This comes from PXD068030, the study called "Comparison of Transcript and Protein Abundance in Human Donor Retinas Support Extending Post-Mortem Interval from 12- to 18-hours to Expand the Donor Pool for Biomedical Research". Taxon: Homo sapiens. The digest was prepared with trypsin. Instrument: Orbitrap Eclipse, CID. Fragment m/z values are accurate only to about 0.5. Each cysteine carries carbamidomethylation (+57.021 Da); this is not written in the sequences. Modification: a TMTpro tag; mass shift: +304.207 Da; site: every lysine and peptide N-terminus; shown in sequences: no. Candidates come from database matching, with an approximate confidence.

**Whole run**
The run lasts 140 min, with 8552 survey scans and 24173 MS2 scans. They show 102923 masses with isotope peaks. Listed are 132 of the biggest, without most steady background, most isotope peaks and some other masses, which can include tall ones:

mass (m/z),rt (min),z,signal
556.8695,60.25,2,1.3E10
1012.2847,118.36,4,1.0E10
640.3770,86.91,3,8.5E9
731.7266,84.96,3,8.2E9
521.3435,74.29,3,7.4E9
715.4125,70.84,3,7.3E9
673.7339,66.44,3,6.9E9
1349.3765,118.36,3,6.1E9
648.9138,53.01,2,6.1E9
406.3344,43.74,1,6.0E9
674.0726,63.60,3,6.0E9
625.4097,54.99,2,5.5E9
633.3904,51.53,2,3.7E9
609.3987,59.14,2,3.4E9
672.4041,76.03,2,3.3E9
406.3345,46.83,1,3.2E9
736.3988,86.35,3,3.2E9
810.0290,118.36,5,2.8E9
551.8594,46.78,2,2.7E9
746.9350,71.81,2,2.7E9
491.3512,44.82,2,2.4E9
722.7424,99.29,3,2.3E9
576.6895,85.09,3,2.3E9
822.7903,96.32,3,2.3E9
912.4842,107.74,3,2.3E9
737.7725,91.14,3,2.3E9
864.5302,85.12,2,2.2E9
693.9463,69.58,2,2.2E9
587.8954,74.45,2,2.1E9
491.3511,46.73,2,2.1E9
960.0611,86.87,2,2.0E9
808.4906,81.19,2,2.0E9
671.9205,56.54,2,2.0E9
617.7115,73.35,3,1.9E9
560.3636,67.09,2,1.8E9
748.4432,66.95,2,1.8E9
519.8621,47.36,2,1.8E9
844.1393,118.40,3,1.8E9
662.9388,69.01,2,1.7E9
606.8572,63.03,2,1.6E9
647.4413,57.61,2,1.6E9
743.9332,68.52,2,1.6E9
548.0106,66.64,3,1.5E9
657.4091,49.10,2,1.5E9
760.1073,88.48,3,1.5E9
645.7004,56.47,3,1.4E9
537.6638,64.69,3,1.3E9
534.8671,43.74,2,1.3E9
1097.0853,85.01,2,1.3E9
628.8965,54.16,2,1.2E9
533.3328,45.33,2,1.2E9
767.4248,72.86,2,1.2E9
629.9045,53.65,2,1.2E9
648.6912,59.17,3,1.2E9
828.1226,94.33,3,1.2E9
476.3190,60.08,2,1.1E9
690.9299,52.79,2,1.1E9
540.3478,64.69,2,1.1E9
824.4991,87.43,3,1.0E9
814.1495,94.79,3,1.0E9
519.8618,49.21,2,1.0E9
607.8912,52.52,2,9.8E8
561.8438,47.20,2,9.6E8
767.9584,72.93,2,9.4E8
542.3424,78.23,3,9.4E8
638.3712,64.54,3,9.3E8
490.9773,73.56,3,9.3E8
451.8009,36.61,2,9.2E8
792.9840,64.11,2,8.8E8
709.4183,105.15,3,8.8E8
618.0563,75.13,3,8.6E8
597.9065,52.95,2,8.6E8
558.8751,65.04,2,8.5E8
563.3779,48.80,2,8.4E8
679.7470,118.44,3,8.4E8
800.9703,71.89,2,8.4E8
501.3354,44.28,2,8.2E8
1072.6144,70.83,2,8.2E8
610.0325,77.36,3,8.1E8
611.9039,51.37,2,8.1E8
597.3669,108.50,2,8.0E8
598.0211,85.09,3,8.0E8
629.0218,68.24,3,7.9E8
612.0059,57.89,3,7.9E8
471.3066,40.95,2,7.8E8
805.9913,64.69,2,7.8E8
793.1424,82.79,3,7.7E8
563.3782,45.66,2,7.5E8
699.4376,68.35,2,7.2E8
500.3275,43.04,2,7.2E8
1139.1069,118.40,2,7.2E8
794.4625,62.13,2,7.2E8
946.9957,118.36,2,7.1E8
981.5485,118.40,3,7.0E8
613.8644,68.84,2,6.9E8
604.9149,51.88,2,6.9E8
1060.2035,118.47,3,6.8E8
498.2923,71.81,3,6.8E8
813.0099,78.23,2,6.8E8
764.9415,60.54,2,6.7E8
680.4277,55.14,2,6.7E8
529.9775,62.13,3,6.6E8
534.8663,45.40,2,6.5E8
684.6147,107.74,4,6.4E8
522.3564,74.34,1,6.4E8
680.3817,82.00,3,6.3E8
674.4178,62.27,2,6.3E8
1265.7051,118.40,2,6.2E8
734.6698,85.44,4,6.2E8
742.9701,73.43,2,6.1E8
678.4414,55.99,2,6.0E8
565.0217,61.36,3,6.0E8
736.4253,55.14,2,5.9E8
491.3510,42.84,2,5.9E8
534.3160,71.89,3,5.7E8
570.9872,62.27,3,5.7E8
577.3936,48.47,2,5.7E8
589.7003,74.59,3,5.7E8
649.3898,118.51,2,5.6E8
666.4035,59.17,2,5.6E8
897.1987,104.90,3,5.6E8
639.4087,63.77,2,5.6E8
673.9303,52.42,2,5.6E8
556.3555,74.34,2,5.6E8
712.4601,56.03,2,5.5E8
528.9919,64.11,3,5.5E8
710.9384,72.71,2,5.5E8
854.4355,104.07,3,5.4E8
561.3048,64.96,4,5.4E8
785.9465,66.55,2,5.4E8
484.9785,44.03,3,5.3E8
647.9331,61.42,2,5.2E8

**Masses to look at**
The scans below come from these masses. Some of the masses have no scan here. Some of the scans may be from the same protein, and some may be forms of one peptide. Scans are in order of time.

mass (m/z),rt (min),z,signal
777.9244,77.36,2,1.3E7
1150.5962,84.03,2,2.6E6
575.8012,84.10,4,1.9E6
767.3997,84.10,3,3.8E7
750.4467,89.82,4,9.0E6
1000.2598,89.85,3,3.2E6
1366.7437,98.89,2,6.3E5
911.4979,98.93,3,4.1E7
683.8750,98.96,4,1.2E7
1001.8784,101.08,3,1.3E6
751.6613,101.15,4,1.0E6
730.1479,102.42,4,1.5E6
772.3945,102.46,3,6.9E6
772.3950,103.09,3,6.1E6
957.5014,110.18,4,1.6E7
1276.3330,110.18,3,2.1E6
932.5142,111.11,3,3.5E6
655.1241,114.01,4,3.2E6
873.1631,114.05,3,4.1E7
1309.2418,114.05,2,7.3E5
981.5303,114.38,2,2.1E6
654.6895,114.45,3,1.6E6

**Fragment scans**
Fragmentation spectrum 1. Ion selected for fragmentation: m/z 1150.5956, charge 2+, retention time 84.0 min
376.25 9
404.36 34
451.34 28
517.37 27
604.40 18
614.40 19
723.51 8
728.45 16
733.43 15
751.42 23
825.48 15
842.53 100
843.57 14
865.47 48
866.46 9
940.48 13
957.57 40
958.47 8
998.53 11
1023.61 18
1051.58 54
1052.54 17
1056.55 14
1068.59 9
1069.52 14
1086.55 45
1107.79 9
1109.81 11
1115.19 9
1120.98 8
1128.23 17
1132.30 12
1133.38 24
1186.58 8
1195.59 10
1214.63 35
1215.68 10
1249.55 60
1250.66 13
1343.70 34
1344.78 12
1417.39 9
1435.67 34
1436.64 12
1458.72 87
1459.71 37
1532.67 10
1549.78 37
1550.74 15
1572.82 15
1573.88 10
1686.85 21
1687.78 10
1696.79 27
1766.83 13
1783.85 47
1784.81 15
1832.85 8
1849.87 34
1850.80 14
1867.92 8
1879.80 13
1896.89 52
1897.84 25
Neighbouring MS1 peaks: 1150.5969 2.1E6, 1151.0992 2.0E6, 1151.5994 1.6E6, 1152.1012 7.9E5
Hits: {"VLSFNWYEDNNYK": "very strong, 99%"}
From: Retinal-specific phospholipid-transporting ATPase ABCA4 (ABCA4, P78363)
Assigned peaks:
- y4, 842.53
- b9, 1458.72
- y7, 1249.55
- b6, 1051.58
- y12, 1896.89
- b5, 865.47
- y11, 1783.85
- y6, 1086.55
- y5, 957.57
- b9+i, 1459.71
- y9, 1549.78
- b7, 1214.63
- y8, 1435.67
- b8, 1343.70
- b12, 1849.87
- b1, 404.36
- y1, 451.34
- y10, 1696.79
- b2, 517.37
- y12+i, 1897.84
- b4, 751.42
- b11, 1686.85
- y2, 614.40
- b3, 604.40
- a6, 1023.61
- b6+i, 1052.54
- y3, 728.45
- y11+i, 1784.81
- y4-NH3, 825.48
- b10, 1572.82
- y9+i, 1550.74
- b4-H2O, 733.43
- y6-NH3, 1069.52
- b12+i, 1850.80
- y4+i, 843.57
- y7+i, 1250.66
- y5-NH3, 940.48
- y11-NH3, 1766.83
- y12-NH3, 1879.80
- y8+i, 1436.64
- b8+i, 1344.78
- y9-NH3, 1532.67
- b11+i, 1687.78
- b7+i, 1215.68
- b10+i, 1573.88
- b5+i, 866.46
- y6-H2O, 1068.59
- a1, 376.25
- y5+i, 958.47
- a4, 723.51
- a7, 1186.58
- b12-NH3, 1832.85

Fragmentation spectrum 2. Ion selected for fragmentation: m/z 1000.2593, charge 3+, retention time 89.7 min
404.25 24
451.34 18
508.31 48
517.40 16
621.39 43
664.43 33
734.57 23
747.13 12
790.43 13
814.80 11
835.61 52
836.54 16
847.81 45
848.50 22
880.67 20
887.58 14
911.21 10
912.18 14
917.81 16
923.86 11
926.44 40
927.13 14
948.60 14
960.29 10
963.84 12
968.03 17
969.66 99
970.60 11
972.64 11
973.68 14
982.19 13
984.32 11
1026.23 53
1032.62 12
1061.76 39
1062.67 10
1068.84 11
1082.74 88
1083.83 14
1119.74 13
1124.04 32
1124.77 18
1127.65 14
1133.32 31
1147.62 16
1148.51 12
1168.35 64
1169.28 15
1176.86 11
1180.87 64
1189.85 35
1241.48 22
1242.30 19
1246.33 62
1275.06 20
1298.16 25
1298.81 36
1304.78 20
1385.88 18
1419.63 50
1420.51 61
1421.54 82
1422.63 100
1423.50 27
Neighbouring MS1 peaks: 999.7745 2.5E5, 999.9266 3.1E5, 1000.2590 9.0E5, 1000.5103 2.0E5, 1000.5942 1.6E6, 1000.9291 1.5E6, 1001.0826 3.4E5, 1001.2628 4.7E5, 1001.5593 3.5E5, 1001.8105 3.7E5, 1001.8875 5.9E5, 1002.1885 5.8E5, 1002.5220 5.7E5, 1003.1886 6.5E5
Hits: {"VIFPAAEDKDQDLITIIGK": "very strong, 99%"}
From: Vigilin (HDLBP, Q00341)
Assigned peaks:
- b12^2, 969.66
- b14^2, 1082.74
- b16-H2O^2, 1180.87
- y16^2, 1168.35
- b17^2, 1246.33
- b13^2, 1026.23
- y5, 835.61
- y2, 508.31
- b10^2, 847.81
- y3, 621.39
- y11^2, 926.44
- y7, 1061.76
- b16^2, 1189.85
- b3, 664.43
- b15^2, 1133.32
- y18^2, 1298.16
- b1, 404.25
- y4, 734.57
- y9, 1304.78
- b18^2, 1275.06
- y1, 451.34
- b8, 1147.62
- b2, 517.40
- y5+i, 836.54
- b11^2, 912.18
- y6, 948.60
- y15^2, 1119.74
- b9^2, 790.43
- b7, 1032.62
- b8+i, 1148.51
- y8, 1176.86
- y12^2, 984.32
- y7+i, 1062.67

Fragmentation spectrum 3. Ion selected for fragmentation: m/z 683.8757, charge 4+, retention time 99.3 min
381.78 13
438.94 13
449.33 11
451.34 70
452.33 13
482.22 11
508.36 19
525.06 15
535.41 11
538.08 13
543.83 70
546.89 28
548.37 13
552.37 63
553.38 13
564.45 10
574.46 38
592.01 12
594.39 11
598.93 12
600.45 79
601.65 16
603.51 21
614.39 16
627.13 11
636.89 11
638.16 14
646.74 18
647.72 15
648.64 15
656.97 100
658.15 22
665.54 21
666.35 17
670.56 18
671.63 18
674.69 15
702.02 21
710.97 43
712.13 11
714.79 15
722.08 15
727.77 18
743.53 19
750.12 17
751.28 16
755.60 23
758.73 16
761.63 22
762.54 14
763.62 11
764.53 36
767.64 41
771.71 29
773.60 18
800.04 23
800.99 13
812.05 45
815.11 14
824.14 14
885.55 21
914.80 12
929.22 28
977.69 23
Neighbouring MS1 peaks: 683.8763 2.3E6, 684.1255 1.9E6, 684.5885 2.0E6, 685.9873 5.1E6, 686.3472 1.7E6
Hits: {"TTSFCNALIQSLESNPLTK": "very strong, 99%"}
From: Retinal-specific phospholipid-transporting ATPase ABCA4 (ABCA4, P78363)
Assigned peaks:
- b9^2, 656.97
- y1, 451.34
- y2, 552.37
- b12-H2O^2, 812.05
- y10^2, 710.97
- y11^2, 767.64
- b11^2, 764.53
- b14^2, 929.22
- y3, 665.54
- b13^2, 885.55
- y12^2, 824.14
- y1+i, 452.33
- y2+i, 553.38
- b3, 594.39

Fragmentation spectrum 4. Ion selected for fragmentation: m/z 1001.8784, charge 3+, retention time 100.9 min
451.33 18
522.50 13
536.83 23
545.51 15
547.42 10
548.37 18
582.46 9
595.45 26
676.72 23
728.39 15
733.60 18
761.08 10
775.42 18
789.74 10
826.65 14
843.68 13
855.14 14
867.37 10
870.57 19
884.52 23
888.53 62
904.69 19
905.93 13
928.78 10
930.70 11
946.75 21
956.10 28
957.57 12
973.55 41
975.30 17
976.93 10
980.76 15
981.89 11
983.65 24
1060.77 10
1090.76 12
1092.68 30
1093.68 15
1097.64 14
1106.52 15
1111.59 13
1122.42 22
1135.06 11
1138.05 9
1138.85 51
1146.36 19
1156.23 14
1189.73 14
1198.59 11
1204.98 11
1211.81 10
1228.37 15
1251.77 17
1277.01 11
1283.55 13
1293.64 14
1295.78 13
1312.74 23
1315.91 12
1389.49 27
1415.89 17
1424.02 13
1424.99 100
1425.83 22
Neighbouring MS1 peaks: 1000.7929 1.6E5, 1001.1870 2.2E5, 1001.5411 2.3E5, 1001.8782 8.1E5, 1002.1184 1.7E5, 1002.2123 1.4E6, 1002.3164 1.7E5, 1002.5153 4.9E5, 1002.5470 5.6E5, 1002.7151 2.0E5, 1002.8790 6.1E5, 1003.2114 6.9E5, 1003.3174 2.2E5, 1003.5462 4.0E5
Hits: {"NIGLSDSVVYLLINSQVRPEQFAH": "very strong, 99%"}
From: Retinal-specific phospholipid-transporting ATPase ABCA4 (ABCA4, P78363)
Assigned peaks:
- b23^2, 1424.99
- b18^2, 1138.85
- b7-H2O, 973.55
- b22^2, 1389.49
- y8, 983.65
- y7, 884.52
- y11, 1312.74
- b6, 904.69
- b20^2, 1251.77
- b23-H2O^2, 1415.89
- y6, 728.39
- y14^2, 826.65
- b9, 1189.73
- y9, 1111.59
- b21^2, 1315.91
- b8, 1090.76
- y16^2, 957.57
- y10, 1198.59
- b17^2, 1060.77

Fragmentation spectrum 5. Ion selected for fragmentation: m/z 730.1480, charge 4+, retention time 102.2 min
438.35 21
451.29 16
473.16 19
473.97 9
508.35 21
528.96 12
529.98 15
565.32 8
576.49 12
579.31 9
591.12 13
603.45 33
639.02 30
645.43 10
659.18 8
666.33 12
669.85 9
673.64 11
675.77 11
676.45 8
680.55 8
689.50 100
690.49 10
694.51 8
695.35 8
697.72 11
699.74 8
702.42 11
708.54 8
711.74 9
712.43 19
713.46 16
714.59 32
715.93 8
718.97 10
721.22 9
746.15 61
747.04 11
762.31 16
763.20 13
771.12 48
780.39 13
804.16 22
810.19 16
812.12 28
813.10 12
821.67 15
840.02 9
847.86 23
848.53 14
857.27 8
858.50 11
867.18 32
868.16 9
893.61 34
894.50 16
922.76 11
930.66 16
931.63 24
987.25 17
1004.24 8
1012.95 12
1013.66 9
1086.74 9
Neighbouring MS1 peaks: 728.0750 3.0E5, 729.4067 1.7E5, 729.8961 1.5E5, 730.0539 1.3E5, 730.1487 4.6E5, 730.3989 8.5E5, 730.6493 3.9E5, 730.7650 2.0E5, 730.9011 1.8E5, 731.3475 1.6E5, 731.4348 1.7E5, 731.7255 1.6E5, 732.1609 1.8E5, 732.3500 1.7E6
Hits: {"LNITFYENQITAFLGHN(deam)GAGK": "strong, 90%"}
From: Retinal-specific phospholipid-transporting ATPase ABCA4 (ABCA4, P78363)
Assigned peaks:
- y11^2, 689.50
- y12^2, 746.15
- b10^2, 771.12
- b5, 893.61
- y9^2, 603.45
- b9^2, 714.59
- y14^2, 867.18
- y10^2, 639.02
- y15^2, 931.63
- y2, 508.35
- b14^2, 987.25
- b5+i, 894.50
- b13^2, 930.66
- y13^2, 810.19
- y1, 451.29
- y8^2, 529.98
- b11^2, 821.67
- y16^2, 1012.95
- b3, 645.43
- y17^2, 1086.74
- y3, 579.31
- y16-H2O^2, 1004.24
- b12^2, 857.27
- y11-H2O^2, 680.55

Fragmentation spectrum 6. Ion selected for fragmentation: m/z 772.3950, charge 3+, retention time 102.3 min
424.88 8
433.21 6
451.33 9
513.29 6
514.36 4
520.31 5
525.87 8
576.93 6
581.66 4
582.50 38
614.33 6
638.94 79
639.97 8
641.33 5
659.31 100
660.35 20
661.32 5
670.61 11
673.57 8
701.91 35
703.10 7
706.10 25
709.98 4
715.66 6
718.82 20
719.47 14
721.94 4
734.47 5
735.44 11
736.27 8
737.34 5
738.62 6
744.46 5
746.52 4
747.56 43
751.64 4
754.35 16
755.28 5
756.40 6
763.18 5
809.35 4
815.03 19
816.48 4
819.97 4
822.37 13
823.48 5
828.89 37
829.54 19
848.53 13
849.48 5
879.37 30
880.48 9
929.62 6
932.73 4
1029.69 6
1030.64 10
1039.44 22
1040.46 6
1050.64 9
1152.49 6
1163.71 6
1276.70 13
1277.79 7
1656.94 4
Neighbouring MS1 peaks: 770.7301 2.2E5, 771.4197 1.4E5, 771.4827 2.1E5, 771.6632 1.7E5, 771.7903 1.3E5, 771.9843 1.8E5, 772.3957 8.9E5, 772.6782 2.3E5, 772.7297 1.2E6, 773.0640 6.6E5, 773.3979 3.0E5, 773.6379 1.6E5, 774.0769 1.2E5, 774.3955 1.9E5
Hits: {"LM(ox)GILSDLLCGYPEGGGSR": "very strong, 99%"}
From: Retinal-specific phospholipid-transporting ATPase ABCA4 (ABCA4, P78363)
Assigned peaks:
- y7, 659.31
- b9^2, 638.94
- b11^2, 747.56
- b8^2, 582.50
- b12^2, 828.89
- y9, 879.37
- y10, 1039.44
- b10^2, 718.82
- y7+i, 660.35
- b5, 848.53
- b9, 1276.70
- y8, 822.37
- b4, 735.44
- b7, 1050.64
- y9+i, 880.48
- b5^2, 424.88
- b7^2, 525.87
- b9+i, 1277.79
- y10+i, 1040.46
- y11^2, 576.93
- y5, 433.21
- b8, 1163.71
- y11, 1152.49
- y7-H2O, 641.33
- y8+i, 823.48
- b5+i, 849.48
- y14^2, 734.47
- y10^2, 520.31
- b10-H2O^2, 709.98
- b12, 1656.94
- b12-H2O^2, 819.97

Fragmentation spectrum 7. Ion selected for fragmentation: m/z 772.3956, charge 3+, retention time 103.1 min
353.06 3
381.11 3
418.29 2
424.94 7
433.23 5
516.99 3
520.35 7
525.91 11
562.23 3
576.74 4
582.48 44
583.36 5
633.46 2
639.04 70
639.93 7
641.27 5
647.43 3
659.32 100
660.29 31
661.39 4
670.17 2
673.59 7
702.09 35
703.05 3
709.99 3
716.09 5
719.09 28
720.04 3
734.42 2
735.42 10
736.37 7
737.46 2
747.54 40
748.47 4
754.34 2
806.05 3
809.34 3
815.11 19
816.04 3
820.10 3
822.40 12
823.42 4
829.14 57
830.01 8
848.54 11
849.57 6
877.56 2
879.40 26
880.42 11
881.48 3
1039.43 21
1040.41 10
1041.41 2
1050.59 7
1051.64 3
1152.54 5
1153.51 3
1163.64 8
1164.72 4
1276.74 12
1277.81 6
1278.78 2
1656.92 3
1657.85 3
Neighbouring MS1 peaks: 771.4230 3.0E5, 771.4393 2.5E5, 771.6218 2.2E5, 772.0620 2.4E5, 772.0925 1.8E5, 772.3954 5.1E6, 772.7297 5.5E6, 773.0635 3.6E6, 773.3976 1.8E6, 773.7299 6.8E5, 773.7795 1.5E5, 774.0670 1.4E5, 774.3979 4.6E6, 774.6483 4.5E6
The same precursor as scan 6. Recurring here: scan 6's y7, y8, y9, y10, y10^2, y11, y11^2 and y14^2.
Hits: {"LM(ox)GILSDLLCGYPEGGGSR": "very strong, 99%"}
From: Retinal-specific phospholipid-transporting ATPase ABCA4 (ABCA4, P78363)
Assigned peaks:
- y7, 659.32
- b9^2, 639.04
- b12^2, 829.14
- b8^2, 582.48
- b11^2, 747.54
- y7+i, 660.29
- b10^2, 719.09
- y9, 879.40
- y10, 1039.43
- b9, 1276.74
- y8, 822.40
- b7^2, 525.91
- b5, 848.54
- y9+i, 880.42
- b4, 735.42
- y10+i, 1040.41
- b8, 1163.64
- b7, 1050.59
- y10^2, 520.35
- b5+i, 849.57
- b9+i, 1277.81
- y5, 433.23
- y11, 1152.54
- y7-H2O, 641.27
- y8+i, 823.42
- y11^2, 576.74
- b8+i, 1164.72
- b12-H2O^2, 820.10
- b12, 1656.92
- b12+i, 1657.85
- b10-H2O^2, 709.99
- b7+i, 1051.64
- y11+i, 1153.51
- y6, 562.23
- y14^2, 734.42
- b1, 418.29
- b13^2, 877.56

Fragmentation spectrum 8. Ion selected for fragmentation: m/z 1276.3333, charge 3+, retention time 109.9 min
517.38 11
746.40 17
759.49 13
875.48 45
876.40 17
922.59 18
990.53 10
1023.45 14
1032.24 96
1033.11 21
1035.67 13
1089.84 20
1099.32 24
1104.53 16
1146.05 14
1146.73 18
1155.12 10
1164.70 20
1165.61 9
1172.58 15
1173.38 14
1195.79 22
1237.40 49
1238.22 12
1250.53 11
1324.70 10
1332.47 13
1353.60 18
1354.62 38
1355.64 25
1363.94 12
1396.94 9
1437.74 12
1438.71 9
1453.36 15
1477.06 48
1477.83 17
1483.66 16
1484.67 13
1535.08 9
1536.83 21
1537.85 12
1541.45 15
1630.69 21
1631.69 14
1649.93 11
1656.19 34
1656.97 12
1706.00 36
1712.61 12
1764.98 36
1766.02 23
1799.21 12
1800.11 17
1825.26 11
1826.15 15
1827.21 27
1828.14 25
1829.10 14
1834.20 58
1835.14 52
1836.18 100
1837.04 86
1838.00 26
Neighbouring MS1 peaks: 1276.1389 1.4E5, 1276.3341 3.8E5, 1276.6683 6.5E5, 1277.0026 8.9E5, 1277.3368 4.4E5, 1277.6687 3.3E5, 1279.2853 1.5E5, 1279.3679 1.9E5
Hits: {"LVNQYLECLVLDKFESYNDETQLTQR": "very strong, 99%"}
From: Retinal-specific phospholipid-transporting ATPase ABCA4 (ABCA4, P78363)
Assigned peaks:
- y14^2, 1032.24
- b15^2, 1237.40
- b19^2, 1477.06
- y7, 875.48
- y11, 1354.62
- b12, 1764.98
- b22^2 or y24^2, 1656.19
- b25^2, 1827.21
- y11+i, 1355.64
- b13^2, 1099.32
- b12+i, 1766.02
- y17^2, 1195.79
- y13, 1630.69
- b10, 1536.83
- b7, 1164.70
- y15^2, 1089.84
- b5, 922.59
- y7+i, 876.40
- y6, 746.40
- y12, 1483.66
- y9, 1104.53
- y21^2, 1453.36
- b20^2, 1541.45
- b14^2, 1172.58
- y16^2, 1146.05
- y13+i, 1631.69
- b4, 759.49
- b6, 1035.67
- y19^2, 1332.47
- y12+i, 1484.67
- b10+i, 1537.85
- b23^2, 1712.61
- b9, 1437.74
- b2 or y4, 517.38
- b11, 1649.93
- y10-NH3, 1250.53
- y8, 990.53
- b8, 1324.70
- b9+i, 1438.71
- b7+i, 1165.61
- y20^2, 1396.94
- y22^2, 1535.08

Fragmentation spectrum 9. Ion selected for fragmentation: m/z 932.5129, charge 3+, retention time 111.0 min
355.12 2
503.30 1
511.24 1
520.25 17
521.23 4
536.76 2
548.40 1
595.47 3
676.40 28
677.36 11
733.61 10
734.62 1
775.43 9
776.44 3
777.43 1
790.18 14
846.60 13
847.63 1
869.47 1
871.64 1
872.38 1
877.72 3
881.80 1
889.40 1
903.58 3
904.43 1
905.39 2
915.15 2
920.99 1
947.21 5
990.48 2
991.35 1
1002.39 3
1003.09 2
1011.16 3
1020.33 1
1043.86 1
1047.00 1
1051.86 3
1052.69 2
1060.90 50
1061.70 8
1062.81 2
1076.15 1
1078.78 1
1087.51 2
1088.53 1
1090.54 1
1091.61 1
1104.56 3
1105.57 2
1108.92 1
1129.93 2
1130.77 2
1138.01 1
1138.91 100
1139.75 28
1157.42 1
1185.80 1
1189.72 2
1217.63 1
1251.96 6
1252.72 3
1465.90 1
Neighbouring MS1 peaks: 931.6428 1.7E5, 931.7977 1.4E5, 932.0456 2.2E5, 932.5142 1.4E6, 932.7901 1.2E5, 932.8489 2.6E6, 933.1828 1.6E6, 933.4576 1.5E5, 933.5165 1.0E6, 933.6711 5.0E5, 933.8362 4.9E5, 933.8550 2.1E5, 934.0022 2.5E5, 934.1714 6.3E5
Against scan 4, the neutral mass is about 208.10 Da lighter. Recurring here: scan 4's b17^2, b18^2 and b20^2. Moved by the same mass: scan 4's y6 to 520.25 (y4 here), y7 to 676.40 (y5 here), y8 to 775.43 (y6 here), y10 to 990.48 (y8 here), y11 to 1104.56 (y9 here).
Hits: {"NIGLSDSVVYLLINSQVRPEQF": "very strong, 99%"}
From: Retinal-specific phospholipid-transporting ATPase ABCA4 (ABCA4, P78363)
Assigned peaks:
- b18^2, 1138.91
- b17^2, 1060.90
- y5, 676.40
- y4, 520.25
- b12^2, 790.18
- b13^2, 846.60
- y5+i, 677.36
- b11^2, 733.61
- y6, 775.43
- b20^2, 1251.96
- b15^2, 947.21
- y4+i, 521.23
- b9^2, 595.47
- y6+i, 776.44
- b17-H2O^2, 1051.86
- y9, 1104.56
- b16^2, 1011.16
- y8, 990.48
- y9+i, 1105.57
- y9-NH3, 1087.51
- y9-NH3+i, 1088.53
- y8+i, 991.35

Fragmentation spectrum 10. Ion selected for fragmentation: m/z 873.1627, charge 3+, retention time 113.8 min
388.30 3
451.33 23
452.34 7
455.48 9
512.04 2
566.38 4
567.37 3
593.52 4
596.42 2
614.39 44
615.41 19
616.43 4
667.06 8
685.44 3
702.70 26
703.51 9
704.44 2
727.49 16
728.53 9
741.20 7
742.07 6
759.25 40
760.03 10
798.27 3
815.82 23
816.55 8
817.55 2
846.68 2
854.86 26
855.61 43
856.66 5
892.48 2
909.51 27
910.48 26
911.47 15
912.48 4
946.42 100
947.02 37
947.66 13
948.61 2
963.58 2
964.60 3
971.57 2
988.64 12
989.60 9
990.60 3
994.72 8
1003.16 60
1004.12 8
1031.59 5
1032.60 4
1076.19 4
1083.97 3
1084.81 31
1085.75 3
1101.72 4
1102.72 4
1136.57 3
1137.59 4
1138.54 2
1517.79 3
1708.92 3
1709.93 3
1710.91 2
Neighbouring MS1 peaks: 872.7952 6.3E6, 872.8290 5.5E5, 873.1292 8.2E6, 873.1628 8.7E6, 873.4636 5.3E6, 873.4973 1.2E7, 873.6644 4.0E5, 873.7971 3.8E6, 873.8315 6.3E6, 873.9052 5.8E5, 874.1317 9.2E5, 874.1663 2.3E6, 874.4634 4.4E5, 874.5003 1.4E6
Hits: {"QLGEEGITAEAILNFLYK": "strong, 90%"}
From: Retinal-specific phospholipid-transporting ATPase ABCA4 (ABCA4, P78363)
Assigned peaks:
- b15^2, 946.42
- y2, 614.39
- b12^2, 759.25
- b11^2, 702.70
- b13^2, 815.82
- y1, 451.33
- y2+i, 615.41
- y3, 727.49
- y5, 988.64
- y3+i, 728.53
- b10^2, 667.06
- y1+i, 452.34
- b7, 1031.59
- b9-H2O^2, 593.52
- b7+i, 1032.60
- y6, 1101.72
- y2-H2O, 596.42
- y5-NH3, 971.57

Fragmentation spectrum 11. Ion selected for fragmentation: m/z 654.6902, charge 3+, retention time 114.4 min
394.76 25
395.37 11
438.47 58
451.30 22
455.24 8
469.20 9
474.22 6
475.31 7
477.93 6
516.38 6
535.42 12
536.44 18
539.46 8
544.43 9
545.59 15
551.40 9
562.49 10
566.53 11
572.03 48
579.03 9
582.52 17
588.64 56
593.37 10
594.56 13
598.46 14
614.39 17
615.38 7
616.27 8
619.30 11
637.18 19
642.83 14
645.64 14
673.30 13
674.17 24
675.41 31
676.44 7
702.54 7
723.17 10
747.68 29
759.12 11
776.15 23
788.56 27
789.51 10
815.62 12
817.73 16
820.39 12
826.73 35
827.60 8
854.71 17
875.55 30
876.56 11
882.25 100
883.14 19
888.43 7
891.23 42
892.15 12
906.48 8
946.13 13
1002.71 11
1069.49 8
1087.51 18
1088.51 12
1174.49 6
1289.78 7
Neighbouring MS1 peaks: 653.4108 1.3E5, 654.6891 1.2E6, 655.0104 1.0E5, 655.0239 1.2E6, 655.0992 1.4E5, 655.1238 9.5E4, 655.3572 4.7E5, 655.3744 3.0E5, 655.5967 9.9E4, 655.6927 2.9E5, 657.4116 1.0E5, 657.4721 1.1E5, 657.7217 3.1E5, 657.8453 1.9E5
Hits: {"AVSLLSPVAFGFGTEY": "very strong, 99%"}
From: Retinal-specific phospholipid-transporting ATPase ABCA4 (ABCA4, P78363)
Assigned peaks:
- b15-H2O^2, 882.25
- b6^2, 438.47
- b9^2, 572.03
- b15^2, 891.23
- b14^2, 826.73
- b4, 675.41
- b6, 875.55
- b12^2, 747.68
- b5, 788.56
- b11^2, 674.17
- b13^2, 776.15
- y10, 1087.51
- b8^2, 536.44
- b10^2, 645.64
- y6, 673.30
- y10+i, 1088.51
- y7, 820.39
- b6+i, 876.56
- b5+i, 789.51
- b3, 562.49
- y4, 469.20
- y5, 616.27
- y10-H2O, 1069.49
- b10, 1289.78
- b4+i, 676.44
- b2, 475.31
- y11, 1174.49

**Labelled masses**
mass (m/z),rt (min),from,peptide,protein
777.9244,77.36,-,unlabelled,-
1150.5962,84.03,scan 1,VLSFNWYEDNNYK,ABCA4
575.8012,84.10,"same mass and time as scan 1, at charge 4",VLSFNWYEDNNYK,ABCA4
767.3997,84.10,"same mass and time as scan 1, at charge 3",VLSFNWYEDNNYK,ABCA4
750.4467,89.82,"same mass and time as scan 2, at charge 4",VIFPAAEDKDQDLITIIGK,HDLBP
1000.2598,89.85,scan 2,VIFPAAEDKDQDLITIIGK,HDLBP
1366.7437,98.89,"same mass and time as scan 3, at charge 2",TTSFCNALIQSLESNPLTK,ABCA4
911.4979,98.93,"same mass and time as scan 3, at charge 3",TTSFCNALIQSLESNPLTK,ABCA4
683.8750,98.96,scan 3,TTSFCNALIQSLESNPLTK,ABCA4
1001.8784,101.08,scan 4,NIGLSDSVVYLLINSQVRPEQFAH,ABCA4
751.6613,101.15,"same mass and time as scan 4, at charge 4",NIGLSDSVVYLLINSQVRPEQFAH,ABCA4
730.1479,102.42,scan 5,LNITFYENQITAFLGHN(deam)GAGK,ABCA4
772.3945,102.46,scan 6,LM(ox)GILSDLLCGYPEGGGSR,ABCA4
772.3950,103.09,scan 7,LM(ox)GILSDLLCGYPEGGGSR,ABCA4
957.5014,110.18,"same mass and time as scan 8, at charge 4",LVNQYLECLVLDKFESYNDETQLTQR,ABCA4
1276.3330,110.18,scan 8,LVNQYLECLVLDKFESYNDETQLTQR,ABCA4
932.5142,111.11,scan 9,NIGLSDSVVYLLINSQVRPEQF,ABCA4
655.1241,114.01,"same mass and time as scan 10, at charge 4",QLGEEGITAEAILNFLYK,ABCA4
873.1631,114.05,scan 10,QLGEEGITAEAILNFLYK,ABCA4
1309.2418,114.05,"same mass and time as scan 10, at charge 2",QLGEEGITAEAILNFLYK,ABCA4
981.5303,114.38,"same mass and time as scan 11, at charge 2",AVSLLSPVAFGFGTEY,ABCA4
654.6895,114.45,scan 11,AVSLLSPVAFGFGTEY,ABCA4

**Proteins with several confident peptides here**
- Scans 1, 3, 4, 5, 6, 7, 8, 9, 10 and 11: 9 peptides of Retinal-specific phospholipid-transporting ATPase ABCA4 (ABCA4, P78363). These scans cover residues 170-193, 315-346, 366-384, 467-484, 512-537, 793-808 and 949-969 of its 2273 residues.